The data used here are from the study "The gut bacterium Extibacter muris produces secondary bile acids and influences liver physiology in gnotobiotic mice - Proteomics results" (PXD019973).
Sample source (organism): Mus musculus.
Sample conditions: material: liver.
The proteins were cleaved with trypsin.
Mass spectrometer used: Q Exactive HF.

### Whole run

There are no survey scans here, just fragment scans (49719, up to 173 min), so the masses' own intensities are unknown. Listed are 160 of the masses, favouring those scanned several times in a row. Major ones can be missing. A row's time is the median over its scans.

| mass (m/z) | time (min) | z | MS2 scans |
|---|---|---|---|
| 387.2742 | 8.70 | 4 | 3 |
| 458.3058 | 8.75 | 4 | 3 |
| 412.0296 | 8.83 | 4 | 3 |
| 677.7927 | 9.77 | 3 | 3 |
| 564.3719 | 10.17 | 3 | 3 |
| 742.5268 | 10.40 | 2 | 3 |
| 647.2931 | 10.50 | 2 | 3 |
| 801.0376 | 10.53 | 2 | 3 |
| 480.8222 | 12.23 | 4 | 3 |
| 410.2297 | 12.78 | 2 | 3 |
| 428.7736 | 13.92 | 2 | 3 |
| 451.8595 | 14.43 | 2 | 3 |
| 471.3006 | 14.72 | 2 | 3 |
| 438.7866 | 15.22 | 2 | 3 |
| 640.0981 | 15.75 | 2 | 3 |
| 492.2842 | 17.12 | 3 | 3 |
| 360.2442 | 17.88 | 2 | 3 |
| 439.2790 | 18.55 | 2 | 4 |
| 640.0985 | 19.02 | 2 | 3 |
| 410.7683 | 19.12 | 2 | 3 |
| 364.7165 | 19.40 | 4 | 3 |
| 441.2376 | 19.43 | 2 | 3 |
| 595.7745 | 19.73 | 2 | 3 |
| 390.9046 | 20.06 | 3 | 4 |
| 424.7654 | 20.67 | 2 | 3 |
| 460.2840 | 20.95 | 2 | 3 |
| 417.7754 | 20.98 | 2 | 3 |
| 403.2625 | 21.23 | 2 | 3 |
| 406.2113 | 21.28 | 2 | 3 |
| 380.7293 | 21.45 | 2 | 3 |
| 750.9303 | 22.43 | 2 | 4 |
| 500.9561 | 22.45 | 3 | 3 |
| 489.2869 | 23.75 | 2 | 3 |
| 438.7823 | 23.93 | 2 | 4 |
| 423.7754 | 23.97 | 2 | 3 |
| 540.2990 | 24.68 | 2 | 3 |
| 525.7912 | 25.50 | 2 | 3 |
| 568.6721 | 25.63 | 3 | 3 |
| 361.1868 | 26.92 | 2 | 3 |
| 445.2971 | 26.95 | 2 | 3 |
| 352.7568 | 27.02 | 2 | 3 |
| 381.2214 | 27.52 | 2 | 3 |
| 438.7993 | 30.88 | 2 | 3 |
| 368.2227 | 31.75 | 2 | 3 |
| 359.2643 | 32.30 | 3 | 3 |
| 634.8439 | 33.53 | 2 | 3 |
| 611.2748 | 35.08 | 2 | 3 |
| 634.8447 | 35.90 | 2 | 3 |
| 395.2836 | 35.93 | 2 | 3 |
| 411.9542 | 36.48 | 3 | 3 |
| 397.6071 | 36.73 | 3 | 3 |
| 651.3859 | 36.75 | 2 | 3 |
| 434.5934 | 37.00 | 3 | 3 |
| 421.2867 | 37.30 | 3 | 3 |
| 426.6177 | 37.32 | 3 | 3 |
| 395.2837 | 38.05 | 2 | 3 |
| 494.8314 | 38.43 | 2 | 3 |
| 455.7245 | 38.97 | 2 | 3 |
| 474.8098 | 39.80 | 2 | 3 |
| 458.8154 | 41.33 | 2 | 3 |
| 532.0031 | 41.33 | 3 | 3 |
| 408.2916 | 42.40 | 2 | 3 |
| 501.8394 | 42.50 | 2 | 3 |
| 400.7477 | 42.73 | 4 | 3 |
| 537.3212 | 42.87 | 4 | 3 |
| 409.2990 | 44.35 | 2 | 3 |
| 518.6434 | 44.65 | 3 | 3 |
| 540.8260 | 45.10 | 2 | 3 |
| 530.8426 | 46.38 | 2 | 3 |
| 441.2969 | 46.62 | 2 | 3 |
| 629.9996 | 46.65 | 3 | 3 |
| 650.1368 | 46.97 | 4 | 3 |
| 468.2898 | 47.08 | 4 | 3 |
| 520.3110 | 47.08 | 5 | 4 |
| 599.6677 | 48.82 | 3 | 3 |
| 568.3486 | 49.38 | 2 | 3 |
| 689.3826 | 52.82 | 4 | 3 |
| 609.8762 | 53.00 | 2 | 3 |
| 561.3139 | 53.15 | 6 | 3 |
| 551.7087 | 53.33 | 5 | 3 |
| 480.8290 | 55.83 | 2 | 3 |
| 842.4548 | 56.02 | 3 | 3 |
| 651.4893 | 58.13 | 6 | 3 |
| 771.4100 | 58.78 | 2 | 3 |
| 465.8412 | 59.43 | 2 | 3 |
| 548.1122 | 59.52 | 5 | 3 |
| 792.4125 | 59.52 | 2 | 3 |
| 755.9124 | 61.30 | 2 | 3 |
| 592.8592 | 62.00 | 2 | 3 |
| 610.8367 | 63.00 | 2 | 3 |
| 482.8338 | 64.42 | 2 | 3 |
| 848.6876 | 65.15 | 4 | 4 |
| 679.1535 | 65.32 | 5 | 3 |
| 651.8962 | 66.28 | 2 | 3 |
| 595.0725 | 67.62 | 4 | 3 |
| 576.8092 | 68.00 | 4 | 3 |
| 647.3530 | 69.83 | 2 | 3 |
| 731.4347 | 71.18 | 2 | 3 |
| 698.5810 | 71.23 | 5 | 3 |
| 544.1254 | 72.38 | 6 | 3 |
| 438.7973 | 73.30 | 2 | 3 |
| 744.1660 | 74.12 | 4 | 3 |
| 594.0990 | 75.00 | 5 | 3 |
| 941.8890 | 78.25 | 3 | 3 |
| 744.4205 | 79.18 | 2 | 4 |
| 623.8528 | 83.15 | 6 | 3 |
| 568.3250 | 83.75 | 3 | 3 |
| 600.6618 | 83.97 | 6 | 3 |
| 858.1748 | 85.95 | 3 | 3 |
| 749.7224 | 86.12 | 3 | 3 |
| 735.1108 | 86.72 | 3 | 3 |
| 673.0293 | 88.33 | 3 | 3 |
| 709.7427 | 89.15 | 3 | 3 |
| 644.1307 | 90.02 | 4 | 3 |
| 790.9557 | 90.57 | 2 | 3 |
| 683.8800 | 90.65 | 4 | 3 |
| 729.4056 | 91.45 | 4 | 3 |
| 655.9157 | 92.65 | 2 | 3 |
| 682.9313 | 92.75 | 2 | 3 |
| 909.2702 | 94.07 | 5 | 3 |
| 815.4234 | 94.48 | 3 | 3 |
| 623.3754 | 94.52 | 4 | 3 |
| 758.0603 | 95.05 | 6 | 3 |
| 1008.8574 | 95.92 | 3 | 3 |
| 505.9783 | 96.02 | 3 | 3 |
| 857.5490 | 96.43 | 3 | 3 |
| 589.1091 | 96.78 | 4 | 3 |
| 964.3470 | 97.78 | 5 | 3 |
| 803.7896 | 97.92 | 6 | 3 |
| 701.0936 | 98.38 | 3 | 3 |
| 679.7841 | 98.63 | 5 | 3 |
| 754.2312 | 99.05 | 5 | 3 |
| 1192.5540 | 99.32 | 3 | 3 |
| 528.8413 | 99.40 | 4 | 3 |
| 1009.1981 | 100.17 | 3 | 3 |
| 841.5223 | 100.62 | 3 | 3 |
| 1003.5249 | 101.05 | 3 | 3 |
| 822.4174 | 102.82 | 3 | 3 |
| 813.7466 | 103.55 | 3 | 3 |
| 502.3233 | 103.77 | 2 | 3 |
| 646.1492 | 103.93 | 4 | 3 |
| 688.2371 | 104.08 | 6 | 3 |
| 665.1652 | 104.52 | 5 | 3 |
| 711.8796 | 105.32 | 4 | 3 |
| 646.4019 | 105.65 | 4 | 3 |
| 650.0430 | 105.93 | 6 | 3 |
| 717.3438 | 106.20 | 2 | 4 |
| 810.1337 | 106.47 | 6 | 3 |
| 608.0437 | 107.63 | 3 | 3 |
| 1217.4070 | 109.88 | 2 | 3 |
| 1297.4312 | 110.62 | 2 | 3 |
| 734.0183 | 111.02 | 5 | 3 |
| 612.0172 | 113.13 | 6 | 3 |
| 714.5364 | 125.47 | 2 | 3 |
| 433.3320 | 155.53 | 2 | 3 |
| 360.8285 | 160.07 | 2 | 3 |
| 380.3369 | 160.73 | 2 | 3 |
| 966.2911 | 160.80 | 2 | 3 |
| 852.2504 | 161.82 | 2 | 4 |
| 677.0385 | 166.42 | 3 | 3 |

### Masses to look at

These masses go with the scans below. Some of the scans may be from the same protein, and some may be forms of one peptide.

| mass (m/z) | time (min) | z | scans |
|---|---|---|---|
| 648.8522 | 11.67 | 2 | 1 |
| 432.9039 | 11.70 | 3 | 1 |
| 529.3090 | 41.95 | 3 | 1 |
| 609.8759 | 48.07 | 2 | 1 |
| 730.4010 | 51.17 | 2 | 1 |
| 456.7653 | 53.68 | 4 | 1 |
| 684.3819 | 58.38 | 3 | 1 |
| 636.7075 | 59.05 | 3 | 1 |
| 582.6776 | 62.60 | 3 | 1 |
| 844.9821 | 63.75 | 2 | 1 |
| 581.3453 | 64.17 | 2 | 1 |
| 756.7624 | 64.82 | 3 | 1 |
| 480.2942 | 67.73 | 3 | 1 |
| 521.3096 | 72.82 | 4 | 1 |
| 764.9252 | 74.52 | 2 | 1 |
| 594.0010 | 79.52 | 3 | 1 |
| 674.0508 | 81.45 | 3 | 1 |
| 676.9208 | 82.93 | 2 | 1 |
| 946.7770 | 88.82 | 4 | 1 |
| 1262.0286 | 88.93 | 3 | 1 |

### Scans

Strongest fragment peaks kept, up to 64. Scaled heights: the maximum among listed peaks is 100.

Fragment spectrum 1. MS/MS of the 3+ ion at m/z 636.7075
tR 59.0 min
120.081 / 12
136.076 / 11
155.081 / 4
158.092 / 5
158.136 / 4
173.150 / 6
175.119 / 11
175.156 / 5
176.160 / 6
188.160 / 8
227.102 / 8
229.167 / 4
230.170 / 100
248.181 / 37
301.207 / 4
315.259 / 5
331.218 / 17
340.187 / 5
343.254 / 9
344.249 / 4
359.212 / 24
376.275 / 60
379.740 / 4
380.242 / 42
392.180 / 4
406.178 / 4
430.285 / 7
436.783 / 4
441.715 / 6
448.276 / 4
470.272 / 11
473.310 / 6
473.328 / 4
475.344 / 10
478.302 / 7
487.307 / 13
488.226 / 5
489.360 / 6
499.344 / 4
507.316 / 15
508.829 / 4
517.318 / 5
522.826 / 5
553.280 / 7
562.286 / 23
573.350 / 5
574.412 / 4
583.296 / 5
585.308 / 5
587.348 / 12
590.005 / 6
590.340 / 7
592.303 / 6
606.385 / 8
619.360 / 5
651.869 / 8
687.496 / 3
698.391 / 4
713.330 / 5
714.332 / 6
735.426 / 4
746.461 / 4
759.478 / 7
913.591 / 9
Peptide matches:
- (+229.16)-K(+229.16)GDLTAEEVMK(+229.16): confident
Protein: Uncharacterized protein KIAA1143 homolog (Q8K039)
Peaks accounted for:
m/z 230.170: cleaved tag
m/z 376.275: y1
m/z 380.242: b3++
m/z 359.212: y4-H2O++
m/z 507.316: y2
m/z 487.307: b5++
m/z 587.348: b7++
m/z 651.869: b8++
m/z 606.385: y3
m/z 478.302: b5-H2O++
m/z 759.478: b3
m/z 522.826: b6++
m/z 735.426: y4
m/z 436.783: b4++

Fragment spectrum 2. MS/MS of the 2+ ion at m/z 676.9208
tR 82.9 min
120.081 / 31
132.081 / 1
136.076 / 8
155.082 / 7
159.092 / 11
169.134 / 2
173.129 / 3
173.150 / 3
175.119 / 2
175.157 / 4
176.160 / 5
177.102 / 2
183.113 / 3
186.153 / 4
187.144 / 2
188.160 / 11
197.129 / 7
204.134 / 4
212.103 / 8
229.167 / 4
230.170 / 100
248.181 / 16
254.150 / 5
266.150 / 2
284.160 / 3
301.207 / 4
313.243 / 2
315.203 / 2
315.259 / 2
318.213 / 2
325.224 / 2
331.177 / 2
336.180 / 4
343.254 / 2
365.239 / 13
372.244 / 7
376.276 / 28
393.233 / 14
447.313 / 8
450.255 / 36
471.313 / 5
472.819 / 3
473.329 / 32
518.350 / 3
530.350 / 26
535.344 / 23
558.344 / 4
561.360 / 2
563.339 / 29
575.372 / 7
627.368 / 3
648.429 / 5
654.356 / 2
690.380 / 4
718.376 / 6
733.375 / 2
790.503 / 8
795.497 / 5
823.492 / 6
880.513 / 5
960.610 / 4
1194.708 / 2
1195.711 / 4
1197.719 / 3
Peptide matches:
- (+229.16)-YGILFGPK(+229.16): confident
Protein: Cysteine-rich protein 2 (Crip2, Q9DCT8)
Peaks accounted for:
m/z 230.170: cleaved tag
m/z 450.255: b2
m/z 473.329: y2
m/z 120.081: imm F
m/z 563.339: b3
m/z 376.276: y1
m/z 530.350: y3
m/z 535.344: a3
m/z 393.233: b1
m/z 365.239: a1
m/z 790.503: y5
m/z 136.076: imm Y
m/z 155.082: int(GP)
m/z 823.492: b5
m/z 795.497: a5
m/z 880.513: b6
m/z 960.610: y7

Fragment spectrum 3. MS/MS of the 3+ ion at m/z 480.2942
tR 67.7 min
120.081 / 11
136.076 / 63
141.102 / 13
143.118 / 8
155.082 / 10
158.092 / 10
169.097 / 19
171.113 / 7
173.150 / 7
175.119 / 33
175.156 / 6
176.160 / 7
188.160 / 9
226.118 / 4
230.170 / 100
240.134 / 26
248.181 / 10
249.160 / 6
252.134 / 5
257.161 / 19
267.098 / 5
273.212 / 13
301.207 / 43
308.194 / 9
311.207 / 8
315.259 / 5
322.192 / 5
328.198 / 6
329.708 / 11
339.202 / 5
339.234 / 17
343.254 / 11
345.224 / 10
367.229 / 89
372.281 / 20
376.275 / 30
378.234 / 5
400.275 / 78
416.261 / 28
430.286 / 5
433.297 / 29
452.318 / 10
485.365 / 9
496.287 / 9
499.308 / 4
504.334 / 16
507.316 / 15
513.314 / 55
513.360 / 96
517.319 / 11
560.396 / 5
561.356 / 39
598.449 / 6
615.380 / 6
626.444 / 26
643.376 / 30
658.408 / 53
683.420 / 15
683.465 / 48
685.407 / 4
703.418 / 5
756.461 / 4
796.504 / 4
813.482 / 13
Peptide matches:
- (+229.16)-HIYLGLPAAVR: confident
Protein: Solute carrier organic anion transporter family member 1A1 (Slco1a1, Q9QXZ6)
Peaks accounted for:
m/z 230.170: cleaved tag
m/z 367.229: b1
m/z 136.076: imm Y
m/z 513.314: y5
m/z 175.119: y1
m/z 643.376: b3
m/z 416.261: y4
m/z 240.134: int(PAA)
m/z 257.161: y5++
m/z 339.234: a1
m/z 683.420: y7
m/z 813.482: b5
m/z 345.224: y3
m/z 452.318: a2
m/z 158.092: y1-NH3
m/z 496.287: y5-NH3
m/z 328.198: y3-NH3
m/z 615.380: a3
m/z 339.202: int(GLPA)
m/z 322.192: b3++
m/z 756.461: b4
m/z 796.504: y8
Likely interfering peptide: (+229.16)-AVLLGPPGAGK(+229.16) [z=3] - y1 376.275, b2 400.275, y2 433.297, y3 504.334, b3 513.360, y4 561.356, b4 626.444, y5 658.408, b5 683.465

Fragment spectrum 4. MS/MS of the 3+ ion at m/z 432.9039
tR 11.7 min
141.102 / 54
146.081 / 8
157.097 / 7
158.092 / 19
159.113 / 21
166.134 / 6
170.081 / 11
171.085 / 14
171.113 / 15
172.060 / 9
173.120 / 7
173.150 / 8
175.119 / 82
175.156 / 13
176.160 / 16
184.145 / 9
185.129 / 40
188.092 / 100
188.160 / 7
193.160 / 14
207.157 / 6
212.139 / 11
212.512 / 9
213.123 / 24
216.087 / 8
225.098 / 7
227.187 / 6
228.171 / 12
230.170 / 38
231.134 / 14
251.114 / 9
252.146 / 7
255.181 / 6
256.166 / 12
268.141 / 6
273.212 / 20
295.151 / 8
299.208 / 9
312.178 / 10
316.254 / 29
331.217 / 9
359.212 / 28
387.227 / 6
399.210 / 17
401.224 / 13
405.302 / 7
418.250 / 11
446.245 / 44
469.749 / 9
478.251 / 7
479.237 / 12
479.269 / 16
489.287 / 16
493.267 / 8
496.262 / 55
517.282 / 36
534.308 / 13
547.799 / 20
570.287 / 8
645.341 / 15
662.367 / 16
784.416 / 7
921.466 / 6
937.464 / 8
Peptide matches:
- (+229.16)-ESAQRPSHR: confident
Protein: Carboxylesterase 1D (Ces1d, Q8VCT4)
Peaks accounted for:
m/z 175.119: y1
m/z 496.262: y4
m/z 446.245: b2
m/z 230.170: cleaved tag
m/z 517.282: b3
m/z 359.212: b1
m/z 158.092: y1-NH3
m/z 399.210: y3
m/z 489.287: a3
m/z 645.341: b4
m/z 401.224: b5++
m/z 479.237: y4-NH3
m/z 418.250: a2
m/z 312.178: y2
m/z 331.217: a1
m/z 469.749: y8++
m/z 493.267: b7++
m/z 295.151: y2-NH3
m/z 784.416: b5-NH3
m/z 478.251: y4-H2O
m/z 921.466: y8-NH3

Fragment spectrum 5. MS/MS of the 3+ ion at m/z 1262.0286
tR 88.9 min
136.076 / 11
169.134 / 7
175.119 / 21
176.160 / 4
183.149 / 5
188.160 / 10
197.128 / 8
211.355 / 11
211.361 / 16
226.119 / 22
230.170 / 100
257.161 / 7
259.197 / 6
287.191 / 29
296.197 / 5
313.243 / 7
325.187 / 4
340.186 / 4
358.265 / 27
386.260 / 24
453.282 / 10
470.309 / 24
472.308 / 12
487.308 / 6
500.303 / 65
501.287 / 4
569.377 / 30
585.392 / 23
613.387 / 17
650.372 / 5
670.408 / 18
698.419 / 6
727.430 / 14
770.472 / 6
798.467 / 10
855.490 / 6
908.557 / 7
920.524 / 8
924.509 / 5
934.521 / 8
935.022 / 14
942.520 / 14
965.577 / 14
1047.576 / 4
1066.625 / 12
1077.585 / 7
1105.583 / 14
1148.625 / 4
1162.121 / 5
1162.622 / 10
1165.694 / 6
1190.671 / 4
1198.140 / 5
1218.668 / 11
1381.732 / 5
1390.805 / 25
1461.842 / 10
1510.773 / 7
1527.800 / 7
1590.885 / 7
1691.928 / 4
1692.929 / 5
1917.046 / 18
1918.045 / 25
Peptide matches:
- (+229.16)-GVNIGGAGSYIYEK(+229.16)PQTEAPQVTGPIEVPVVR: confident
Protein: Cysteine-rich protein 2 (Crip2, Q9DCT8)
Peaks accounted for:
m/z 230.170: cleaved tag
m/z 500.303: b3
m/z 569.377: y5
m/z 287.191: b1
m/z 358.265: a2
m/z 1918.045: y18 isotope
m/z 1390.805: y13
m/z 470.309: y4
m/z 386.260: b2
m/z 585.392: a4
m/z 226.119: int(PQ)
m/z 175.119: y1
m/z 1917.046: y18
m/z 670.408: b5
m/z 613.387: b4
m/z 935.022: b14++ isotope
m/z 965.577: y9
m/z 942.520: b9
m/z 1105.583: b10
m/z 727.430: b6
m/z 1066.625: y10
m/z 472.308: a3
m/z 136.076: imm Y
m/z 1218.668: b11
m/z 453.282: y4-NH3
m/z 1461.842: y14
m/z 1162.622: b18++ isotope
m/z 798.467: b7
m/z 934.521: b14++
m/z 197.128: int(VP)
m/z 257.161: y2-NH3
m/z 1077.585: a10
m/z 1510.773: b13
m/z 908.557: y8
m/z 1590.885: y15
m/z 169.134: int(VP-CO)
m/z 259.197: a1
m/z 770.472: a7
m/z 1165.694: y11
m/z 855.490: b8
m/z 698.419: y6
m/z 487.308: int(EK(+229.16))
m/z 1692.929: y16 isotope
m/z 1162.121: b18++
m/z 924.509: b9-H2O
m/z 650.372: int(YEK(+229.16))
m/z 1381.732: b12
m/z 296.197: int(VPV)
m/z 1691.928: y16
m/z 325.187: int(PQV)
m/z 1190.671: a11
m/z 340.186: int(PIE)

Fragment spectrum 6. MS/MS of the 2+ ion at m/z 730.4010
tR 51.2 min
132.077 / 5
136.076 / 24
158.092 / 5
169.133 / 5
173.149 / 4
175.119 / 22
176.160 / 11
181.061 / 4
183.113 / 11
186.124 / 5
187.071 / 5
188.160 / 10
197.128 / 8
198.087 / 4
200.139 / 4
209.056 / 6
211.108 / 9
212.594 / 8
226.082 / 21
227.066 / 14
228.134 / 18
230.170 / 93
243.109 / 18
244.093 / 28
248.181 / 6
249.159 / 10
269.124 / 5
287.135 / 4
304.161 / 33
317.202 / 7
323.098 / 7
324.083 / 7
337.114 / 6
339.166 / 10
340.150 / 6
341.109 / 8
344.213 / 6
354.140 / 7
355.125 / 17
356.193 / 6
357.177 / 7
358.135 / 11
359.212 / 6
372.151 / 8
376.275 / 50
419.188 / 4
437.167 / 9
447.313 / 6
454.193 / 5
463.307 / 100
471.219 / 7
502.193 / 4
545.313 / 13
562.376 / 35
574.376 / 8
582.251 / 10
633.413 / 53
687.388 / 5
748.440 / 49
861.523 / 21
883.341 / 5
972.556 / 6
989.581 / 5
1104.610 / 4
Peptide matches:
- LNQDQLDAVSK(+229.16): confident
Protein: Caprin-1 (Caprin1, Q60865)
Peaks accounted for:
m/z 463.307: y2
m/z 230.170: cleaved tag
m/z 633.413: y4
m/z 376.275: y1
m/z 748.440: y5
m/z 562.376: y3
m/z 244.093: int(QD)
m/z 861.523: y6
m/z 243.109: int(NQ)
m/z 228.134: b2
m/z 358.135: int(NQD)
m/z 339.166: b3-NH3
m/z 582.251: b5-NH3
m/z 211.108: b2-NH3
m/z 372.151: int(QDQ)
m/z 471.219: b4
m/z 357.177: int(DQL)
m/z 972.556: y7-NH3
m/z 356.193: b3
m/z 454.193: b4-NH3
m/z 989.581: y7
m/z 187.071: int(DA)
m/z 200.139: a2
m/z 1104.610: y8

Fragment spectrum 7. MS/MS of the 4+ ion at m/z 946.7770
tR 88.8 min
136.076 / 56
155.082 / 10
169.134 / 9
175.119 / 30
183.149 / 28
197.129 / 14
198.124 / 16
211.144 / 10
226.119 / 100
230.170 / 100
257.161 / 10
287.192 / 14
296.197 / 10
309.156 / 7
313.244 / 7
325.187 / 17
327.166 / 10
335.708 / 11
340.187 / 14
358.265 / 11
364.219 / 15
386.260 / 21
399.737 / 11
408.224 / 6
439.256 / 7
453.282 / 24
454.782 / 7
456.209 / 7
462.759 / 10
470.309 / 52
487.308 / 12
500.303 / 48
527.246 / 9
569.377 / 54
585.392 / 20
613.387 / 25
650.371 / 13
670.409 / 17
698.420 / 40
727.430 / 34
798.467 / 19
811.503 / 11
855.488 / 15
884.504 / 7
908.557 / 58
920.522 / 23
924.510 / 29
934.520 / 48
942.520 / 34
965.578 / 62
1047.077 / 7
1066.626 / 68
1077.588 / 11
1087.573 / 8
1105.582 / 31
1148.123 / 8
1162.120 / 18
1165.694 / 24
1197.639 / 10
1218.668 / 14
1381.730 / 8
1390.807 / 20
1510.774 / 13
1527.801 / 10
The same neutral mass as scan 5, in a different charge state and at about the same time. The peaks in common include that scan's y4, y5, y6, y8, y9, y10, y11 and y13.
Peptide matches:
- (+229.16)-GVNIGGAGSYIYEK(+229.16)PQTEAPQVTGPIEVPVVR: confident
Protein: Cysteine-rich protein 2 (Crip2, Q9DCT8)
Peaks accounted for:
m/z 230.170: cleaved tag
m/z 226.119: int(PQ)
m/z 1066.626: y10
m/z 965.578: y9
m/z 908.557: y8
m/z 136.076: imm Y
m/z 569.377: y5
m/z 470.309: y4
m/z 500.303: b3
m/z 934.520: b14++
m/z 698.420: y6
m/z 727.430: b6
m/z 942.520: b9
m/z 1105.582: b10
m/z 175.119: y1
m/z 924.510: b9-H2O
m/z 183.149: int(PI-CO)
m/z 613.387: b4
m/z 453.282: y4-NH3
m/z 1165.694: y11
m/z 386.260: b2
m/z 1390.807: y13
m/z 585.392: a4
m/z 798.467: b7
m/z 1162.120: b18++
m/z 325.187: int(PQV)
m/z 670.409: b5
m/z 198.124: int(PQ-CO)
m/z 855.488: b8
m/z 197.129: int(VP)
m/z 1218.668: b11
m/z 340.187: int(PIE)
m/z 287.192: b1
m/z 650.371: int(YEK(+229.16))
m/z 1510.774: b13
m/z 487.308: int(EK(+229.16))
m/z 811.503: y7
m/z 358.265: a2
m/z 1077.588: a10
m/z 211.144: int(PI)
m/z 1197.639: b19++
m/z 257.161: y2-NH3
m/z 155.082: int(GP)
m/z 327.166: int(PQT)
m/z 296.197: int(VPV)
m/z 527.246: int(SYIY)
m/z 169.134: int(VP-CO)
m/z 1087.573: b10-H2O
m/z 1381.730: b12
m/z 456.209: int(PQTE)
m/z 1047.077: b16++
m/z 454.782: y8++
m/z 309.156: int(PQT-H2O)
m/z 439.256: int(PIEV)

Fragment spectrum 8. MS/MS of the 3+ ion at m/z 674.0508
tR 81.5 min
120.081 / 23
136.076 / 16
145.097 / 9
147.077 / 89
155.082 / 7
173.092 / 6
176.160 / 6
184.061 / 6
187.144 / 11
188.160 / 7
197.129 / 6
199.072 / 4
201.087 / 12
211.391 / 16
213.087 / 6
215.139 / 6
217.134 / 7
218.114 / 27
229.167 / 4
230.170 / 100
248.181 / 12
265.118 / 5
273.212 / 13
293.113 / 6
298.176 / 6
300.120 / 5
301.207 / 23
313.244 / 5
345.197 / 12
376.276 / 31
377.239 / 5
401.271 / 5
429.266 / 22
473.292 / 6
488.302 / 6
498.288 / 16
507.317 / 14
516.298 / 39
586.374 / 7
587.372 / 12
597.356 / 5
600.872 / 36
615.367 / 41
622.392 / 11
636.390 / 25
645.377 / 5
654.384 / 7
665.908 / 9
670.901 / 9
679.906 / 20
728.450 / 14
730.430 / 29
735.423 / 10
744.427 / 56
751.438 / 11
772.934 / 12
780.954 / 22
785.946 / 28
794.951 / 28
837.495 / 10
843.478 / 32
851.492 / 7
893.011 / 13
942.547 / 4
Peptide matches:
- (+229.16)-AQSVIDK(+229.16)ASETLTAQ: confident
Protein: a variant or close relative of Apolipoprotein A-I (Apoa1, Q00623)
Peaks accounted for:
m/z 230.170: cleaved tag
m/z 147.077: y1
m/z 744.427: b10++
m/z 615.367: b4
m/z 516.298: b3
m/z 600.872: b7++
m/z 843.478: b6
m/z 794.951: b11++
m/z 785.946: b11-H2O++
m/z 218.114: y2
m/z 636.390: b8++
m/z 301.207: b1
m/z 429.266: b2
m/z 679.906: b9++
m/z 498.288: b3-H2O
m/z 728.450: b5
m/z 273.212: a1
m/z 893.011: b13-H2O++
m/z 201.087: y2-NH3
m/z 587.372: a4
m/z 187.144: int(TL-CO)
m/z 735.423: b10-H2O++
m/z 145.097: int(TA-CO)
m/z 670.901: b9-H2O++
m/z 155.082: int(TA-H2O)
m/z 851.492: b12++
m/z 586.374: int(IDK(+229.16))
m/z 173.092: int(TA)
m/z 215.139: int(TL)
m/z 197.129: int(TL-H2O)
m/z 473.292: int(DK(+229.16))
m/z 488.302: a3
m/z 401.271: a2
m/z 645.377: int(K(+229.16)ASE)
m/z 597.356: b4-H2O

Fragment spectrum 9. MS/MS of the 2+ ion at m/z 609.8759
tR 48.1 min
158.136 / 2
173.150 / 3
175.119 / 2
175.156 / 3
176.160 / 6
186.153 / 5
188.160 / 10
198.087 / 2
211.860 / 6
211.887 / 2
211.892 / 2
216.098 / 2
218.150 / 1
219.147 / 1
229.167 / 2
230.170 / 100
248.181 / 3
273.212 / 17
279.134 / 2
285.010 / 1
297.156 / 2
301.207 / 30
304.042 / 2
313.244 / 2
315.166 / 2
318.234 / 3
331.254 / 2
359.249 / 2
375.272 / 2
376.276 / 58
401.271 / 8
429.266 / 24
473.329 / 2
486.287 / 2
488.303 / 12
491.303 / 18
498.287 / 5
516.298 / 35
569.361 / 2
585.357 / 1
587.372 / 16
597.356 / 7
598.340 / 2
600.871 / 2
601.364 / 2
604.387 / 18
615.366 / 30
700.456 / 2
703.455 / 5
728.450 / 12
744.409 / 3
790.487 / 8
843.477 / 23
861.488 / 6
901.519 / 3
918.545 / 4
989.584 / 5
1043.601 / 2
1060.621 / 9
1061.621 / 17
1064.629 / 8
Against scan 8, this peptide measures about 801.39 Da lighter. The peaks in common include scan 8's b1, b2, b3, b4, b5 and b6.
Peptide matches:
- (+229.16)-AQSVIDK(+229.16): confident
Protein: a variant or close relative of Apolipoprotein A-I (Apoa1, Q00623)
Peaks accounted for:
m/z 230.170: cleaved tag
m/z 376.276: y1
m/z 516.298: b3
m/z 615.366: b4
m/z 301.207: b1
m/z 429.266: b2
m/z 843.477: b6
m/z 491.303: y2
m/z 604.387: y3
m/z 273.212: a1
m/z 587.372: a4
m/z 488.303: a3
m/z 728.450: b5
m/z 790.487: y5
m/z 401.271: a2
m/z 597.356: b4-H2O
m/z 703.455: y4
m/z 498.287: b3-H2O
m/z 918.545: y6
m/z 901.519: y6-NH3
m/z 359.249: y1-NH3
m/z 297.156: int(QSV-H2O)
m/z 216.098: int(QS)
m/z 315.166: int(QSV)
m/z 600.871: precursor-H2O++
m/z 198.087: int(QS-H2O)
m/z 601.364: precursor-NH3++
m/z 598.340: b4-NH3
m/z 700.456: a5

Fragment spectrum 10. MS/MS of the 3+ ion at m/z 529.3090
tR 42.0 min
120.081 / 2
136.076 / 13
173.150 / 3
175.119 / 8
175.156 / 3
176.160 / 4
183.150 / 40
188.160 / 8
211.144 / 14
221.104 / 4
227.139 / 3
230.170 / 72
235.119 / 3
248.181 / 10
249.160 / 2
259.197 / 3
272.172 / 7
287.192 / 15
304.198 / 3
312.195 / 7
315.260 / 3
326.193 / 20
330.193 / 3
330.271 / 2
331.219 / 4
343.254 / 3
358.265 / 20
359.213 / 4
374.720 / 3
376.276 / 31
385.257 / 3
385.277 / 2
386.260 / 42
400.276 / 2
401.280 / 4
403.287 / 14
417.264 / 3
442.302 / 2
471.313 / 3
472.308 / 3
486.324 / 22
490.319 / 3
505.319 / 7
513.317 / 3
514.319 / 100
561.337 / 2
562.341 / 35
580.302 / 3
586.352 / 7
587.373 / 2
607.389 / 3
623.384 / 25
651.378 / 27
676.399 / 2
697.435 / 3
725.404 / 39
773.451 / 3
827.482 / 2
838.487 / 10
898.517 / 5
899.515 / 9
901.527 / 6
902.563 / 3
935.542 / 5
Peptide matches:
- (+229.16)-GVQHPLYGEK(+229.16): confident
Protein: Solute carrier organic anion transporter family member 1A1 (Slco1a1, Q9QXZ6)
Peaks accounted for:
m/z 514.319: b3
m/z 230.170: cleaved tag
m/z 386.260: b2
m/z 183.150: int(PL-CO)
m/z 725.404: y4
m/z 562.341: y3
m/z 376.276: y1
m/z 651.378: b4
m/z 623.384: a4
m/z 486.324: a3
m/z 358.265: a2
m/z 326.193: b4++
m/z 287.192: b1
m/z 211.144: int(PL)
m/z 136.076: imm Y
m/z 838.487: y5
m/z 505.319: y2
m/z 935.542: y6
m/z 235.119: int(HP)
m/z 259.197: a1
m/z 374.720: b5++

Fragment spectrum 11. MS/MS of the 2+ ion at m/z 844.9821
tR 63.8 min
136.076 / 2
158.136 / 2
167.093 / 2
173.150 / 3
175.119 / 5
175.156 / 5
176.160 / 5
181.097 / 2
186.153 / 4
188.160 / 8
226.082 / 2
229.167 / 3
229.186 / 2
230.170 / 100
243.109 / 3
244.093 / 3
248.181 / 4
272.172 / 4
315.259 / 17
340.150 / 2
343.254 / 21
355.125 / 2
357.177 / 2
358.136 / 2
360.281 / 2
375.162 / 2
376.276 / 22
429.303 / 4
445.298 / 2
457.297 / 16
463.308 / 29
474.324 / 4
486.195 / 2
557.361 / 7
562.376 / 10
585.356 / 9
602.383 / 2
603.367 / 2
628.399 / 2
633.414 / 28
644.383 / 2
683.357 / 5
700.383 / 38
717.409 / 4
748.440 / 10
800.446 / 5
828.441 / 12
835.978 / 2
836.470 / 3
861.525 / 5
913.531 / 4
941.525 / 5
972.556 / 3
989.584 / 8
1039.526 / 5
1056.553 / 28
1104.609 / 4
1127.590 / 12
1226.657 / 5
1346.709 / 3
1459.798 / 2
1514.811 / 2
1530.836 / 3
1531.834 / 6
Compared with scan 6, this peptide measures about 229.16 Da heavier. The peaks in common include that scan's y1, y2, y3, y4, y5, y6, y7 and y8. Shifted by that mass: that scan's b2 to 457.297, b3 to 585.356, b4 to 700.383.
Peptide matches:
- (+229.16)-LNQDQLDAVSK(+229.16): confident
Protein: Caprin-1 (Caprin1, Q60865)
Peaks accounted for:
m/z 230.170: cleaved tag
m/z 700.383: b4
m/z 463.308: y2
m/z 1056.553: b7
m/z 633.414: y4
m/z 376.276: y1
m/z 343.254: b1
m/z 315.259: a1
m/z 457.297: b2
m/z 1127.590: b8
m/z 828.441: b5
m/z 562.376: y3
m/z 748.440: y5
m/z 585.356: b3
m/z 989.584: y7
m/z 557.361: a3
m/z 861.525: y6
m/z 800.446: a5
m/z 1039.526: b7-NH3
m/z 1226.657: b9
m/z 683.357: b4-NH3
m/z 941.525: b6
m/z 429.303: a2
m/z 1104.609: y8
m/z 913.531: a6
m/z 1346.709: y10
m/z 244.093: int(QD)
m/z 836.470: precursor-NH3++
m/z 972.556: y7-NH3
m/z 243.109: int(NQ)
m/z 358.136: int(NQD)
m/z 357.177: int(DQL)
m/z 835.978: precursor-H2O++
m/z 486.195: int(NQDQ)
m/z 445.298: y2-H2O

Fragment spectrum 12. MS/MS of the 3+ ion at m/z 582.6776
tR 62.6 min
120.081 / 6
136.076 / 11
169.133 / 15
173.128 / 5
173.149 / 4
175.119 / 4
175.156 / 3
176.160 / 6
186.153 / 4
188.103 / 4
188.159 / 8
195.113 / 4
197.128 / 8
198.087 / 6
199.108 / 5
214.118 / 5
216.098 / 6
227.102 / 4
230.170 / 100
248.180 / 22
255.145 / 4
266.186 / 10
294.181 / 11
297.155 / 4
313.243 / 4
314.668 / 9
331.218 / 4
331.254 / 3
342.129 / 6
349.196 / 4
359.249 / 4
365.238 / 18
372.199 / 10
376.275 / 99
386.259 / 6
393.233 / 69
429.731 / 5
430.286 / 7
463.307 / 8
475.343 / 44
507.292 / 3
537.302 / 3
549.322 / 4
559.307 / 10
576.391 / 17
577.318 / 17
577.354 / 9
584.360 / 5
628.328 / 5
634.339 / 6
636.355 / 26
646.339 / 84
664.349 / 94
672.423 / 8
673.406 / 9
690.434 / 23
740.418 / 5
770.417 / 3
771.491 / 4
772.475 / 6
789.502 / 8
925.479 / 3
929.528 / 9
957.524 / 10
Peptide matches:
- (+229.16)-YPSSPPVVNTVK(+229.16): confident
Protein: Carboxylesterase 1D (Ces1d, Q8VCT4)
Peaks accounted for:
m/z 230.170: cleaved tag
m/z 376.275: y1
m/z 664.349: b4
m/z 646.339: b4-H2O
m/z 393.233: b1
m/z 475.343: y2
m/z 636.355: a4
m/z 690.434: y4
m/z 365.238: a1
m/z 576.391: y3
m/z 577.318: b3
m/z 169.133: int(PV-CO)
m/z 136.076: imm Y
m/z 294.181: int(PPV)
m/z 559.307: b3-H2O
m/z 957.524: b7
m/z 673.406: y4-NH3
m/z 929.528: a7
m/z 197.128: int(PV)
m/z 672.423: y4-H2O
m/z 789.502: y5
m/z 216.098: int(NT)
m/z 772.475: y5-NH3
m/z 198.087: int(NT-H2O)
m/z 214.118: int(VN)
m/z 195.113: int(PP)
m/z 188.103: int(NT-CO)
m/z 549.322: a3
m/z 359.249: y1-NH3
m/z 771.491: y5-H2O
m/z 507.292: int(PPVVN)

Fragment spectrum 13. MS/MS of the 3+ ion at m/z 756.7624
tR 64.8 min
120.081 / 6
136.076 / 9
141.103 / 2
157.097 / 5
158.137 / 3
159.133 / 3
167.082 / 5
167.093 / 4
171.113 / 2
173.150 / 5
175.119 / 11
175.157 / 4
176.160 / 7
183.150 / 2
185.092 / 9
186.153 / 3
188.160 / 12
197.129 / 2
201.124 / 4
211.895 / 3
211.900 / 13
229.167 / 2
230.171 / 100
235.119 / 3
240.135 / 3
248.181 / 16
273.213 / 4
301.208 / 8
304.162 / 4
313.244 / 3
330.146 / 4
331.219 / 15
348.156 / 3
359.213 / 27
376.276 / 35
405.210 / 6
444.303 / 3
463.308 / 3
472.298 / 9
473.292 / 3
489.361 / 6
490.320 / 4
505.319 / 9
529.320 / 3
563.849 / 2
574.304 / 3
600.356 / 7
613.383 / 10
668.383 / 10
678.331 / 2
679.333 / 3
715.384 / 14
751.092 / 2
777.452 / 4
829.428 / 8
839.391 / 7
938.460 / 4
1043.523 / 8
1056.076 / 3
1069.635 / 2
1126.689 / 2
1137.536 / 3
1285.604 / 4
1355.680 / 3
Peptide matches:
- (+229.16)-ELQDNVDVTK(+229.16)YEK(+229.16): confident
Protein: Solute carrier organic anion transporter family member 1A1 (Slco1a1, Q9QXZ6)
Peaks accounted for:
m/z 230.171: cleaved tag
m/z 376.276: y1
m/z 359.213: b1
m/z 331.219: a1
m/z 715.384: b4
m/z 668.383: y3
m/z 613.383: y6++
m/z 136.076: imm Y
m/z 505.319: y2
m/z 472.298: b2
m/z 1043.523: b7
m/z 829.428: b5
m/z 600.356: b3
m/z 777.452: y9++
m/z 444.303: a2
m/z 563.849: y5++
m/z 1126.689: y5
m/z 751.092: precursor-NH3+++

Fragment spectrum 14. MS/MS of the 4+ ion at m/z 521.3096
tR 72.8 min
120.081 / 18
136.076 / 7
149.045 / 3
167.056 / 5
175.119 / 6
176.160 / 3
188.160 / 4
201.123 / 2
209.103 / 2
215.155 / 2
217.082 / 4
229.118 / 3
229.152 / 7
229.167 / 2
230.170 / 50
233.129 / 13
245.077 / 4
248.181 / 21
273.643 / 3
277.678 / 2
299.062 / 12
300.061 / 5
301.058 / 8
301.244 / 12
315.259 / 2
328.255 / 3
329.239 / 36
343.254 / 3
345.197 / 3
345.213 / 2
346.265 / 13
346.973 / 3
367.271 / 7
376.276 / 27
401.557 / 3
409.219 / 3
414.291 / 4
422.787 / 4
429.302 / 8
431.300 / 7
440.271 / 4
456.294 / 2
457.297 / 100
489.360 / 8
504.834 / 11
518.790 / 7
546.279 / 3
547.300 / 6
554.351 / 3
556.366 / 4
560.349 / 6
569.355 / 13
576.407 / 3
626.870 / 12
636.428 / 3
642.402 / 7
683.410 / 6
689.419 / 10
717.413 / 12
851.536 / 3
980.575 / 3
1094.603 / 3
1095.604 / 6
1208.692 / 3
Peptide matches:
- (+229.16)-VQPYLDEFQK(+229.16)K(+229.16): confident
Protein: Apolipoprotein A-I (Apoa1, Q00623)
Peaks accounted for:
m/z 457.297: b2
m/z 230.170: cleaved tag
m/z 329.239: b1
m/z 376.276: y1
m/z 120.081: imm F
m/z 569.355: y5++
m/z 626.870: y6++
m/z 717.413: b4
m/z 301.244: a1
m/z 504.834: y4++
m/z 689.419: a4
m/z 429.302: a2
m/z 431.300: y3++
m/z 136.076: imm Y
m/z 367.271: y2++
m/z 683.410: y7++
m/z 560.349: y5-H2O++
m/z 440.271: b2-NH3
m/z 245.077: int(DE)
m/z 217.082: int(DE-CO)
m/z 422.787: y3-NH3++
m/z 229.118: int(LD)
m/z 554.351: b3
m/z 201.123: int(LD-CO)

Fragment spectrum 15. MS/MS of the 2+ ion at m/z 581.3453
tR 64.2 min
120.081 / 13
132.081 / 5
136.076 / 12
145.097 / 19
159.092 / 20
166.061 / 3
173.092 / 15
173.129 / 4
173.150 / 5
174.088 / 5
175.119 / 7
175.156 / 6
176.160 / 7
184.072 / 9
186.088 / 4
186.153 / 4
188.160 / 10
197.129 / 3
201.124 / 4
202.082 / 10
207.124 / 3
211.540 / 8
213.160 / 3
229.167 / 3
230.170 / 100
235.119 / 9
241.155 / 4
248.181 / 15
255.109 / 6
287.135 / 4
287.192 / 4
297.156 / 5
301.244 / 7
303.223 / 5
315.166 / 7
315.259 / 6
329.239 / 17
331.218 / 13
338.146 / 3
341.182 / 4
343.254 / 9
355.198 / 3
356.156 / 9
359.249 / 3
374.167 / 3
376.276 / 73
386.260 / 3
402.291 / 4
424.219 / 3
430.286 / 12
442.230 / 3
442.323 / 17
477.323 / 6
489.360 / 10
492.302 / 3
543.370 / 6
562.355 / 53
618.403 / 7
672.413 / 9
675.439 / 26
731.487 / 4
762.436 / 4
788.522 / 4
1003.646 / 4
Peptide matches:
- TANSLLWK(+229.16): confident
Protein: Carboxylesterase 1D (Ces1d, Q8VCT4)
Peaks accounted for:
m/z 230.170: cleaved tag
m/z 376.276: y1
m/z 562.355: y2
m/z 675.439: y3
m/z 159.092: imm W
m/z 145.097: a2
m/z 173.092: b2
m/z 356.156: b4-H2O
m/z 315.166: int(NSL)
m/z 297.156: int(NSL-H2O)
m/z 287.135: b3
m/z 788.522: y4
m/z 374.167: b4
m/z 359.249: y1-NH3

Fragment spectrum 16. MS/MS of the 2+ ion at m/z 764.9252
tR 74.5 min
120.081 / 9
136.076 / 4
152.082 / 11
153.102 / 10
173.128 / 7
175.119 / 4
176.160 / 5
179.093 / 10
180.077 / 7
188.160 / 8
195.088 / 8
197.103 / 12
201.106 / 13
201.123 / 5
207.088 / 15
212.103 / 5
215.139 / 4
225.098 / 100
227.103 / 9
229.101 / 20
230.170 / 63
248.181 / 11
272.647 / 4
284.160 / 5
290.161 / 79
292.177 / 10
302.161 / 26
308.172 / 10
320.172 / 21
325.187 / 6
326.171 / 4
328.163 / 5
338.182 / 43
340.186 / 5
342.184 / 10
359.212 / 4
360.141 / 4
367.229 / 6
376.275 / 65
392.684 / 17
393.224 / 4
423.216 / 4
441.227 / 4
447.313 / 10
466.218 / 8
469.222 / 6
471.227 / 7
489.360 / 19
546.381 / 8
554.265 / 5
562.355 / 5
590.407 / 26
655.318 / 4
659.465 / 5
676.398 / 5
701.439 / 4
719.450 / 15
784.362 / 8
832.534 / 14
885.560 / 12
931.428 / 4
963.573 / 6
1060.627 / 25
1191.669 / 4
Peptide matches:
- HSLMPMLETLK(+229.16): confident
Protein: Apolipoprotein A-I (Apoa1, Q00623)
Peaks accounted for:
m/z 225.098: b2
m/z 376.275: y1
m/z 230.170: cleaved tag
m/z 338.182: b3
m/z 590.407: y3
m/z 1060.627: y7
m/z 320.172: b3-H2O
m/z 229.101: int(MP)
m/z 489.360: y2
m/z 207.088: b2-H2O
m/z 719.450: y4
m/z 832.534: y5
m/z 201.106: int(MP-CO)
m/z 197.103: a2
m/z 342.184: int(LMP)
m/z 173.128: int(SL-CO)
m/z 471.227: int(PMLE)
m/z 963.573: y6
m/z 469.222: b4
m/z 201.123: int(SL)
m/z 215.139: int(TL)
m/z 701.439: y4-H2O
m/z 441.227: a4
m/z 360.141: int(MPM)
m/z 1191.669: y8

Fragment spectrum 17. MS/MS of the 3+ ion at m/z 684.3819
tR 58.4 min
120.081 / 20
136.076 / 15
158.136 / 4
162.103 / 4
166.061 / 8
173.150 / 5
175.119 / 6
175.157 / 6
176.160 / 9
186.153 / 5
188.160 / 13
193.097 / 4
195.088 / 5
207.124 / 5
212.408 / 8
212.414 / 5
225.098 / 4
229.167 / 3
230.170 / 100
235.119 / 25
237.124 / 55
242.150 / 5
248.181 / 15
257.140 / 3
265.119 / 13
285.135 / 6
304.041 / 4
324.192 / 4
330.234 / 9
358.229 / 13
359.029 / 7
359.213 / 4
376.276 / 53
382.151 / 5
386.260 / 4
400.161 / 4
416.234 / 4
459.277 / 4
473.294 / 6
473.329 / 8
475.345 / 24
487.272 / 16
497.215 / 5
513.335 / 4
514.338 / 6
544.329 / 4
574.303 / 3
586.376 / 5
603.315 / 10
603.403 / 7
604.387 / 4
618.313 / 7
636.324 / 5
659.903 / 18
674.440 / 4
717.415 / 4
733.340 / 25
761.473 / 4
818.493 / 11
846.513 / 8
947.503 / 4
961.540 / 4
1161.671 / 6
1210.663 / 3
Peptide matches:
- (+229.16)-QEMN(+0.98)K(+229.16)DLEEVK(+229.16): confident
Protein: Apolipoprotein A-I (Apoa1, Q00623)
Peaks accounted for:
m/z 230.170: cleaved tag
m/z 376.276: y1
m/z 733.340: b4
m/z 475.345: y2
m/z 659.903: y7++
m/z 487.272: b2
m/z 358.229: b1
m/z 603.315: b6++
m/z 330.234: a1
m/z 846.513: y5
m/z 618.313: b3
m/z 586.376: y3-H2O
m/z 604.387: y3
m/z 961.540: y6
m/z 459.277: a2
m/z 717.415: y8++

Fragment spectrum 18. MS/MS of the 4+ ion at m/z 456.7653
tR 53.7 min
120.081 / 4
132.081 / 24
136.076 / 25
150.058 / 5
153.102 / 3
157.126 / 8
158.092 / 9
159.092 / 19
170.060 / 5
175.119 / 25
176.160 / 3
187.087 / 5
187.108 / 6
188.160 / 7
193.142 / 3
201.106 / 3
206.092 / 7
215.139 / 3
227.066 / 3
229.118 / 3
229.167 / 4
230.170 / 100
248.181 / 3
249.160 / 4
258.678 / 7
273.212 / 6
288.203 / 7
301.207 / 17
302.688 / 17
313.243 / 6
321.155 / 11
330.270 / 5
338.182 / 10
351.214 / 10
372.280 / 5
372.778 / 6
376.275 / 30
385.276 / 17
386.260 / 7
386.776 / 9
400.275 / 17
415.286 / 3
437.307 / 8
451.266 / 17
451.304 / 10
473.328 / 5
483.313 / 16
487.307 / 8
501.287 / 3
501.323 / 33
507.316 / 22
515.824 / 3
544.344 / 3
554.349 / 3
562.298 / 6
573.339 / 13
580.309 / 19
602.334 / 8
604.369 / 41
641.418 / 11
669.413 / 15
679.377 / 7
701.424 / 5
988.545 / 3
Peptide matches:
- (+229.16)-KWK(+229.16)EDVELYR: tentative
- K(+229.16)WK(+229.16)EDVELYR: doubtful
The doubt is over which residue is modified.
Protein: Apolipoprotein A-I (Apoa1, Q00623)
Fragments explained for the first candidate:
m/z 230.170: cleaved tag
m/z 175.119: y1
m/z 136.076: imm Y
m/z 507.316: b4-NH3++
m/z 159.092: imm W
m/z 580.309: y4
m/z 301.207: b3+++
m/z 451.266: y3
m/z 573.339: b5++
m/z 321.155: y2-NH3
m/z 338.182: y2
m/z 451.304: b3++
m/z 158.092: y1-NH3
m/z 602.334: int(K(+229.16)ED)
m/z 679.377: y5
m/z 562.298: y4-H2O
m/z 330.270: a1
m/z 515.824: b4++
m/z 544.344: b2

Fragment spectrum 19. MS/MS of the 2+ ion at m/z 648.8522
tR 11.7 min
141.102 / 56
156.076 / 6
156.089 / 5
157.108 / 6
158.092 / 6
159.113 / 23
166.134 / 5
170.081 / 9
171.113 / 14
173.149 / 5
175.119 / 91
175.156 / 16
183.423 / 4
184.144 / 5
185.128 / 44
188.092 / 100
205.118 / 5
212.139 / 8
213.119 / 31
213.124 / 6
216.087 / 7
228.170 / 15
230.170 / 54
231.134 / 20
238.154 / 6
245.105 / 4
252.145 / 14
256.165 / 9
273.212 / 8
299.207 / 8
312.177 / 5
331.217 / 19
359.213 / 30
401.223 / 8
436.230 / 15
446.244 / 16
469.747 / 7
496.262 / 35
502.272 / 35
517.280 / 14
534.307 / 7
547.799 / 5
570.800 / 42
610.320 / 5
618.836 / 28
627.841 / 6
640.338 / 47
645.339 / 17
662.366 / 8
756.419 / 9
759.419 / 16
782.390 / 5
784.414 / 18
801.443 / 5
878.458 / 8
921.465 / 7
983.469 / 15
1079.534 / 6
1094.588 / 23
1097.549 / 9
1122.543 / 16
Same neutral mass as scan 4, at another charge and at about the same time. Recurring here: that scan's b2, b3, b4, b5++, y1, y2, y4 and y8++.
Peptide matches:
- (+229.16)-ESAQRPSHR: confident
Protein: Carboxylesterase 1D (Ces1d, Q8VCT4)
Peaks accounted for:
m/z 175.119: y1
m/z 230.170: cleaved tag
m/z 640.338: precursor-NH3++
m/z 496.262: y4
m/z 359.213: b1
m/z 331.217: a1
m/z 784.414: b5-NH3
m/z 645.339: b4
m/z 446.244: b2
m/z 517.280: b3
m/z 401.223: b5++
m/z 921.465: y8-NH3
m/z 469.747: y8++
m/z 157.108: y1-H2O
m/z 158.092: y1-NH3
m/z 312.177: y2
m/z 801.443: b5

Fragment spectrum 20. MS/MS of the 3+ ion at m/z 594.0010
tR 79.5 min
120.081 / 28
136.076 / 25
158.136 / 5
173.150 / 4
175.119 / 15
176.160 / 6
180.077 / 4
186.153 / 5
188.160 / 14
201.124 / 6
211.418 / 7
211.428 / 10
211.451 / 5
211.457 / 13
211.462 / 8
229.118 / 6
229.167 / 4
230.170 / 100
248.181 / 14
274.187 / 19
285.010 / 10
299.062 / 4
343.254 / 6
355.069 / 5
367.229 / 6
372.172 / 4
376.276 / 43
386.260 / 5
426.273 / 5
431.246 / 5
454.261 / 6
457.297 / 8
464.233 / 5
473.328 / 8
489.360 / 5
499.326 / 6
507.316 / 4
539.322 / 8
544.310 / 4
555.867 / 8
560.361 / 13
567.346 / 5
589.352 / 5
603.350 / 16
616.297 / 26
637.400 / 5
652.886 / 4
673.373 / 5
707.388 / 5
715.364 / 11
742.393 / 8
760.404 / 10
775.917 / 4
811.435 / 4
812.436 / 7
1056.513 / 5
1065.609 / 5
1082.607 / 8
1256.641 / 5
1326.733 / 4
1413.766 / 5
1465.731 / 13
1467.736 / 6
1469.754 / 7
Peptide matches:
- (+229.16)-HSLMPMLETLK(+229.16) + a sodium ion in place of a proton (+21.982 Da) (site open): tentative
Protein: Apolipoprotein A-I (Apoa1, Q00623), if the peptide is right
Peaks accounted for:
m/z 230.170: cleaved tag
m/z 376.276: y1
m/z 1082.607: y7
m/z 367.229: b1
m/z 454.261: b2
m/z 707.388: y10++
m/z 567.346: b3
m/z 489.360: y2
m/z 1413.766: y10
m/z 1326.733: y9

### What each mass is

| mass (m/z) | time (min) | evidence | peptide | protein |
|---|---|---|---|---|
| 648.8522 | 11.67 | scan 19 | (+229.16)-ESAQRPSHR | Ces1d |
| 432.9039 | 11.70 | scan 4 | (+229.16)-ESAQRPSHR | Ces1d |
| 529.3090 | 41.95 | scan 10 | (+229.16)-GVQHPLYGEK(+229.16) | Slco1a1 |
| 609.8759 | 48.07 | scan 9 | (+229.16)-AQSVIDK(+229.16) | a variant or close relative of Apoa1 |
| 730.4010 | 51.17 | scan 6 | LNQDQLDAVSK(+229.16) | Caprin1 |
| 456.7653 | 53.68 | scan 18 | (+229.16)-KWK(+229.16)EDVELYR (site uncertain) | Apoa1 |
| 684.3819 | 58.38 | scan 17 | (+229.16)-QEMN(+0.98)K(+229.16)DLEEVK(+229.16) | Apoa1 |
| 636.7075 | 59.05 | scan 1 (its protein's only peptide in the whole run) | (+229.16)-K(+229.16)GDLTAEEVMK(+229.16) | Uncharacterized protein KIAA1143 homolog (Q8K039) (rests on one peptide) |
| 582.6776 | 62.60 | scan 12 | (+229.16)-YPSSPPVVNTVK(+229.16) | Ces1d |
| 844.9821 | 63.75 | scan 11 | (+229.16)-LNQDQLDAVSK(+229.16) | Caprin1 |
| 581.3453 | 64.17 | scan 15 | TANSLLWK(+229.16) | Ces1d |
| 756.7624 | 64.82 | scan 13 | (+229.16)-ELQDNVDVTK(+229.16)YEK(+229.16) | Slco1a1 |
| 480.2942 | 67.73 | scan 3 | (+229.16)-HIYLGLPAAVR | Slco1a1 |
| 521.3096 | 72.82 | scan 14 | (+229.16)-VQPYLDEFQK(+229.16)K(+229.16) | Apoa1 |
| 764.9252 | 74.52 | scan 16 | HSLMPMLETLK(+229.16) | Apoa1 |
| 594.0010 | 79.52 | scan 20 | (+229.16)-HSLMPMLETLK(+229.16) with a sodium ion in place of a proton (+21.982 Da); the site is not settled (only a guess) | Apoa1, if the peptide is right |
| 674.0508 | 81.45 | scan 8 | (+229.16)-AQSVIDK(+229.16)ASETLTAQ | a variant or close relative of Apoa1 |
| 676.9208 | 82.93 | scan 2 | (+229.16)-YGILFGPK(+229.16) | Crip2 |
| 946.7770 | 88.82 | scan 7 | (+229.16)-GVNIGGAGSYIYEK(+229.16)PQTEAPQVTGPIEVPVVR | Crip2 |
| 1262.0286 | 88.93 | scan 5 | (+229.16)-GVNIGGAGSYIYEK(+229.16)PQTEAPQVTGPIEVPVVR | Crip2 |

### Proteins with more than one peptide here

- Scans 2, 5 and 7: 2 peptides of Cysteine-rich protein 2 (Crip2, Q9DCT8). These scans cover residues 66-97 and 179-186 of its 208 residues.
- Scans 3, 10 and 13: 3 peptides of Solute carrier organic anion transporter family member 1A1 (Slco1a1, Q9QXZ6). These scans cover residues 274-286, 424-433 and 599-609 of its 670 residues.
- Scans 4, 12, 15 and 19: 3 peptides of Carboxylesterase 1D (Ces1d, Q8VCT4). These scans cover residues 19-30, 375-382 and 552-560 of its 565 residues.
- Scans 8, 9, 14, 16, 17 and 18: 6 peptides of Apolipoprotein A-I (Apoa1, Q00623) or of its close relatives. Scan 20 may belong here too.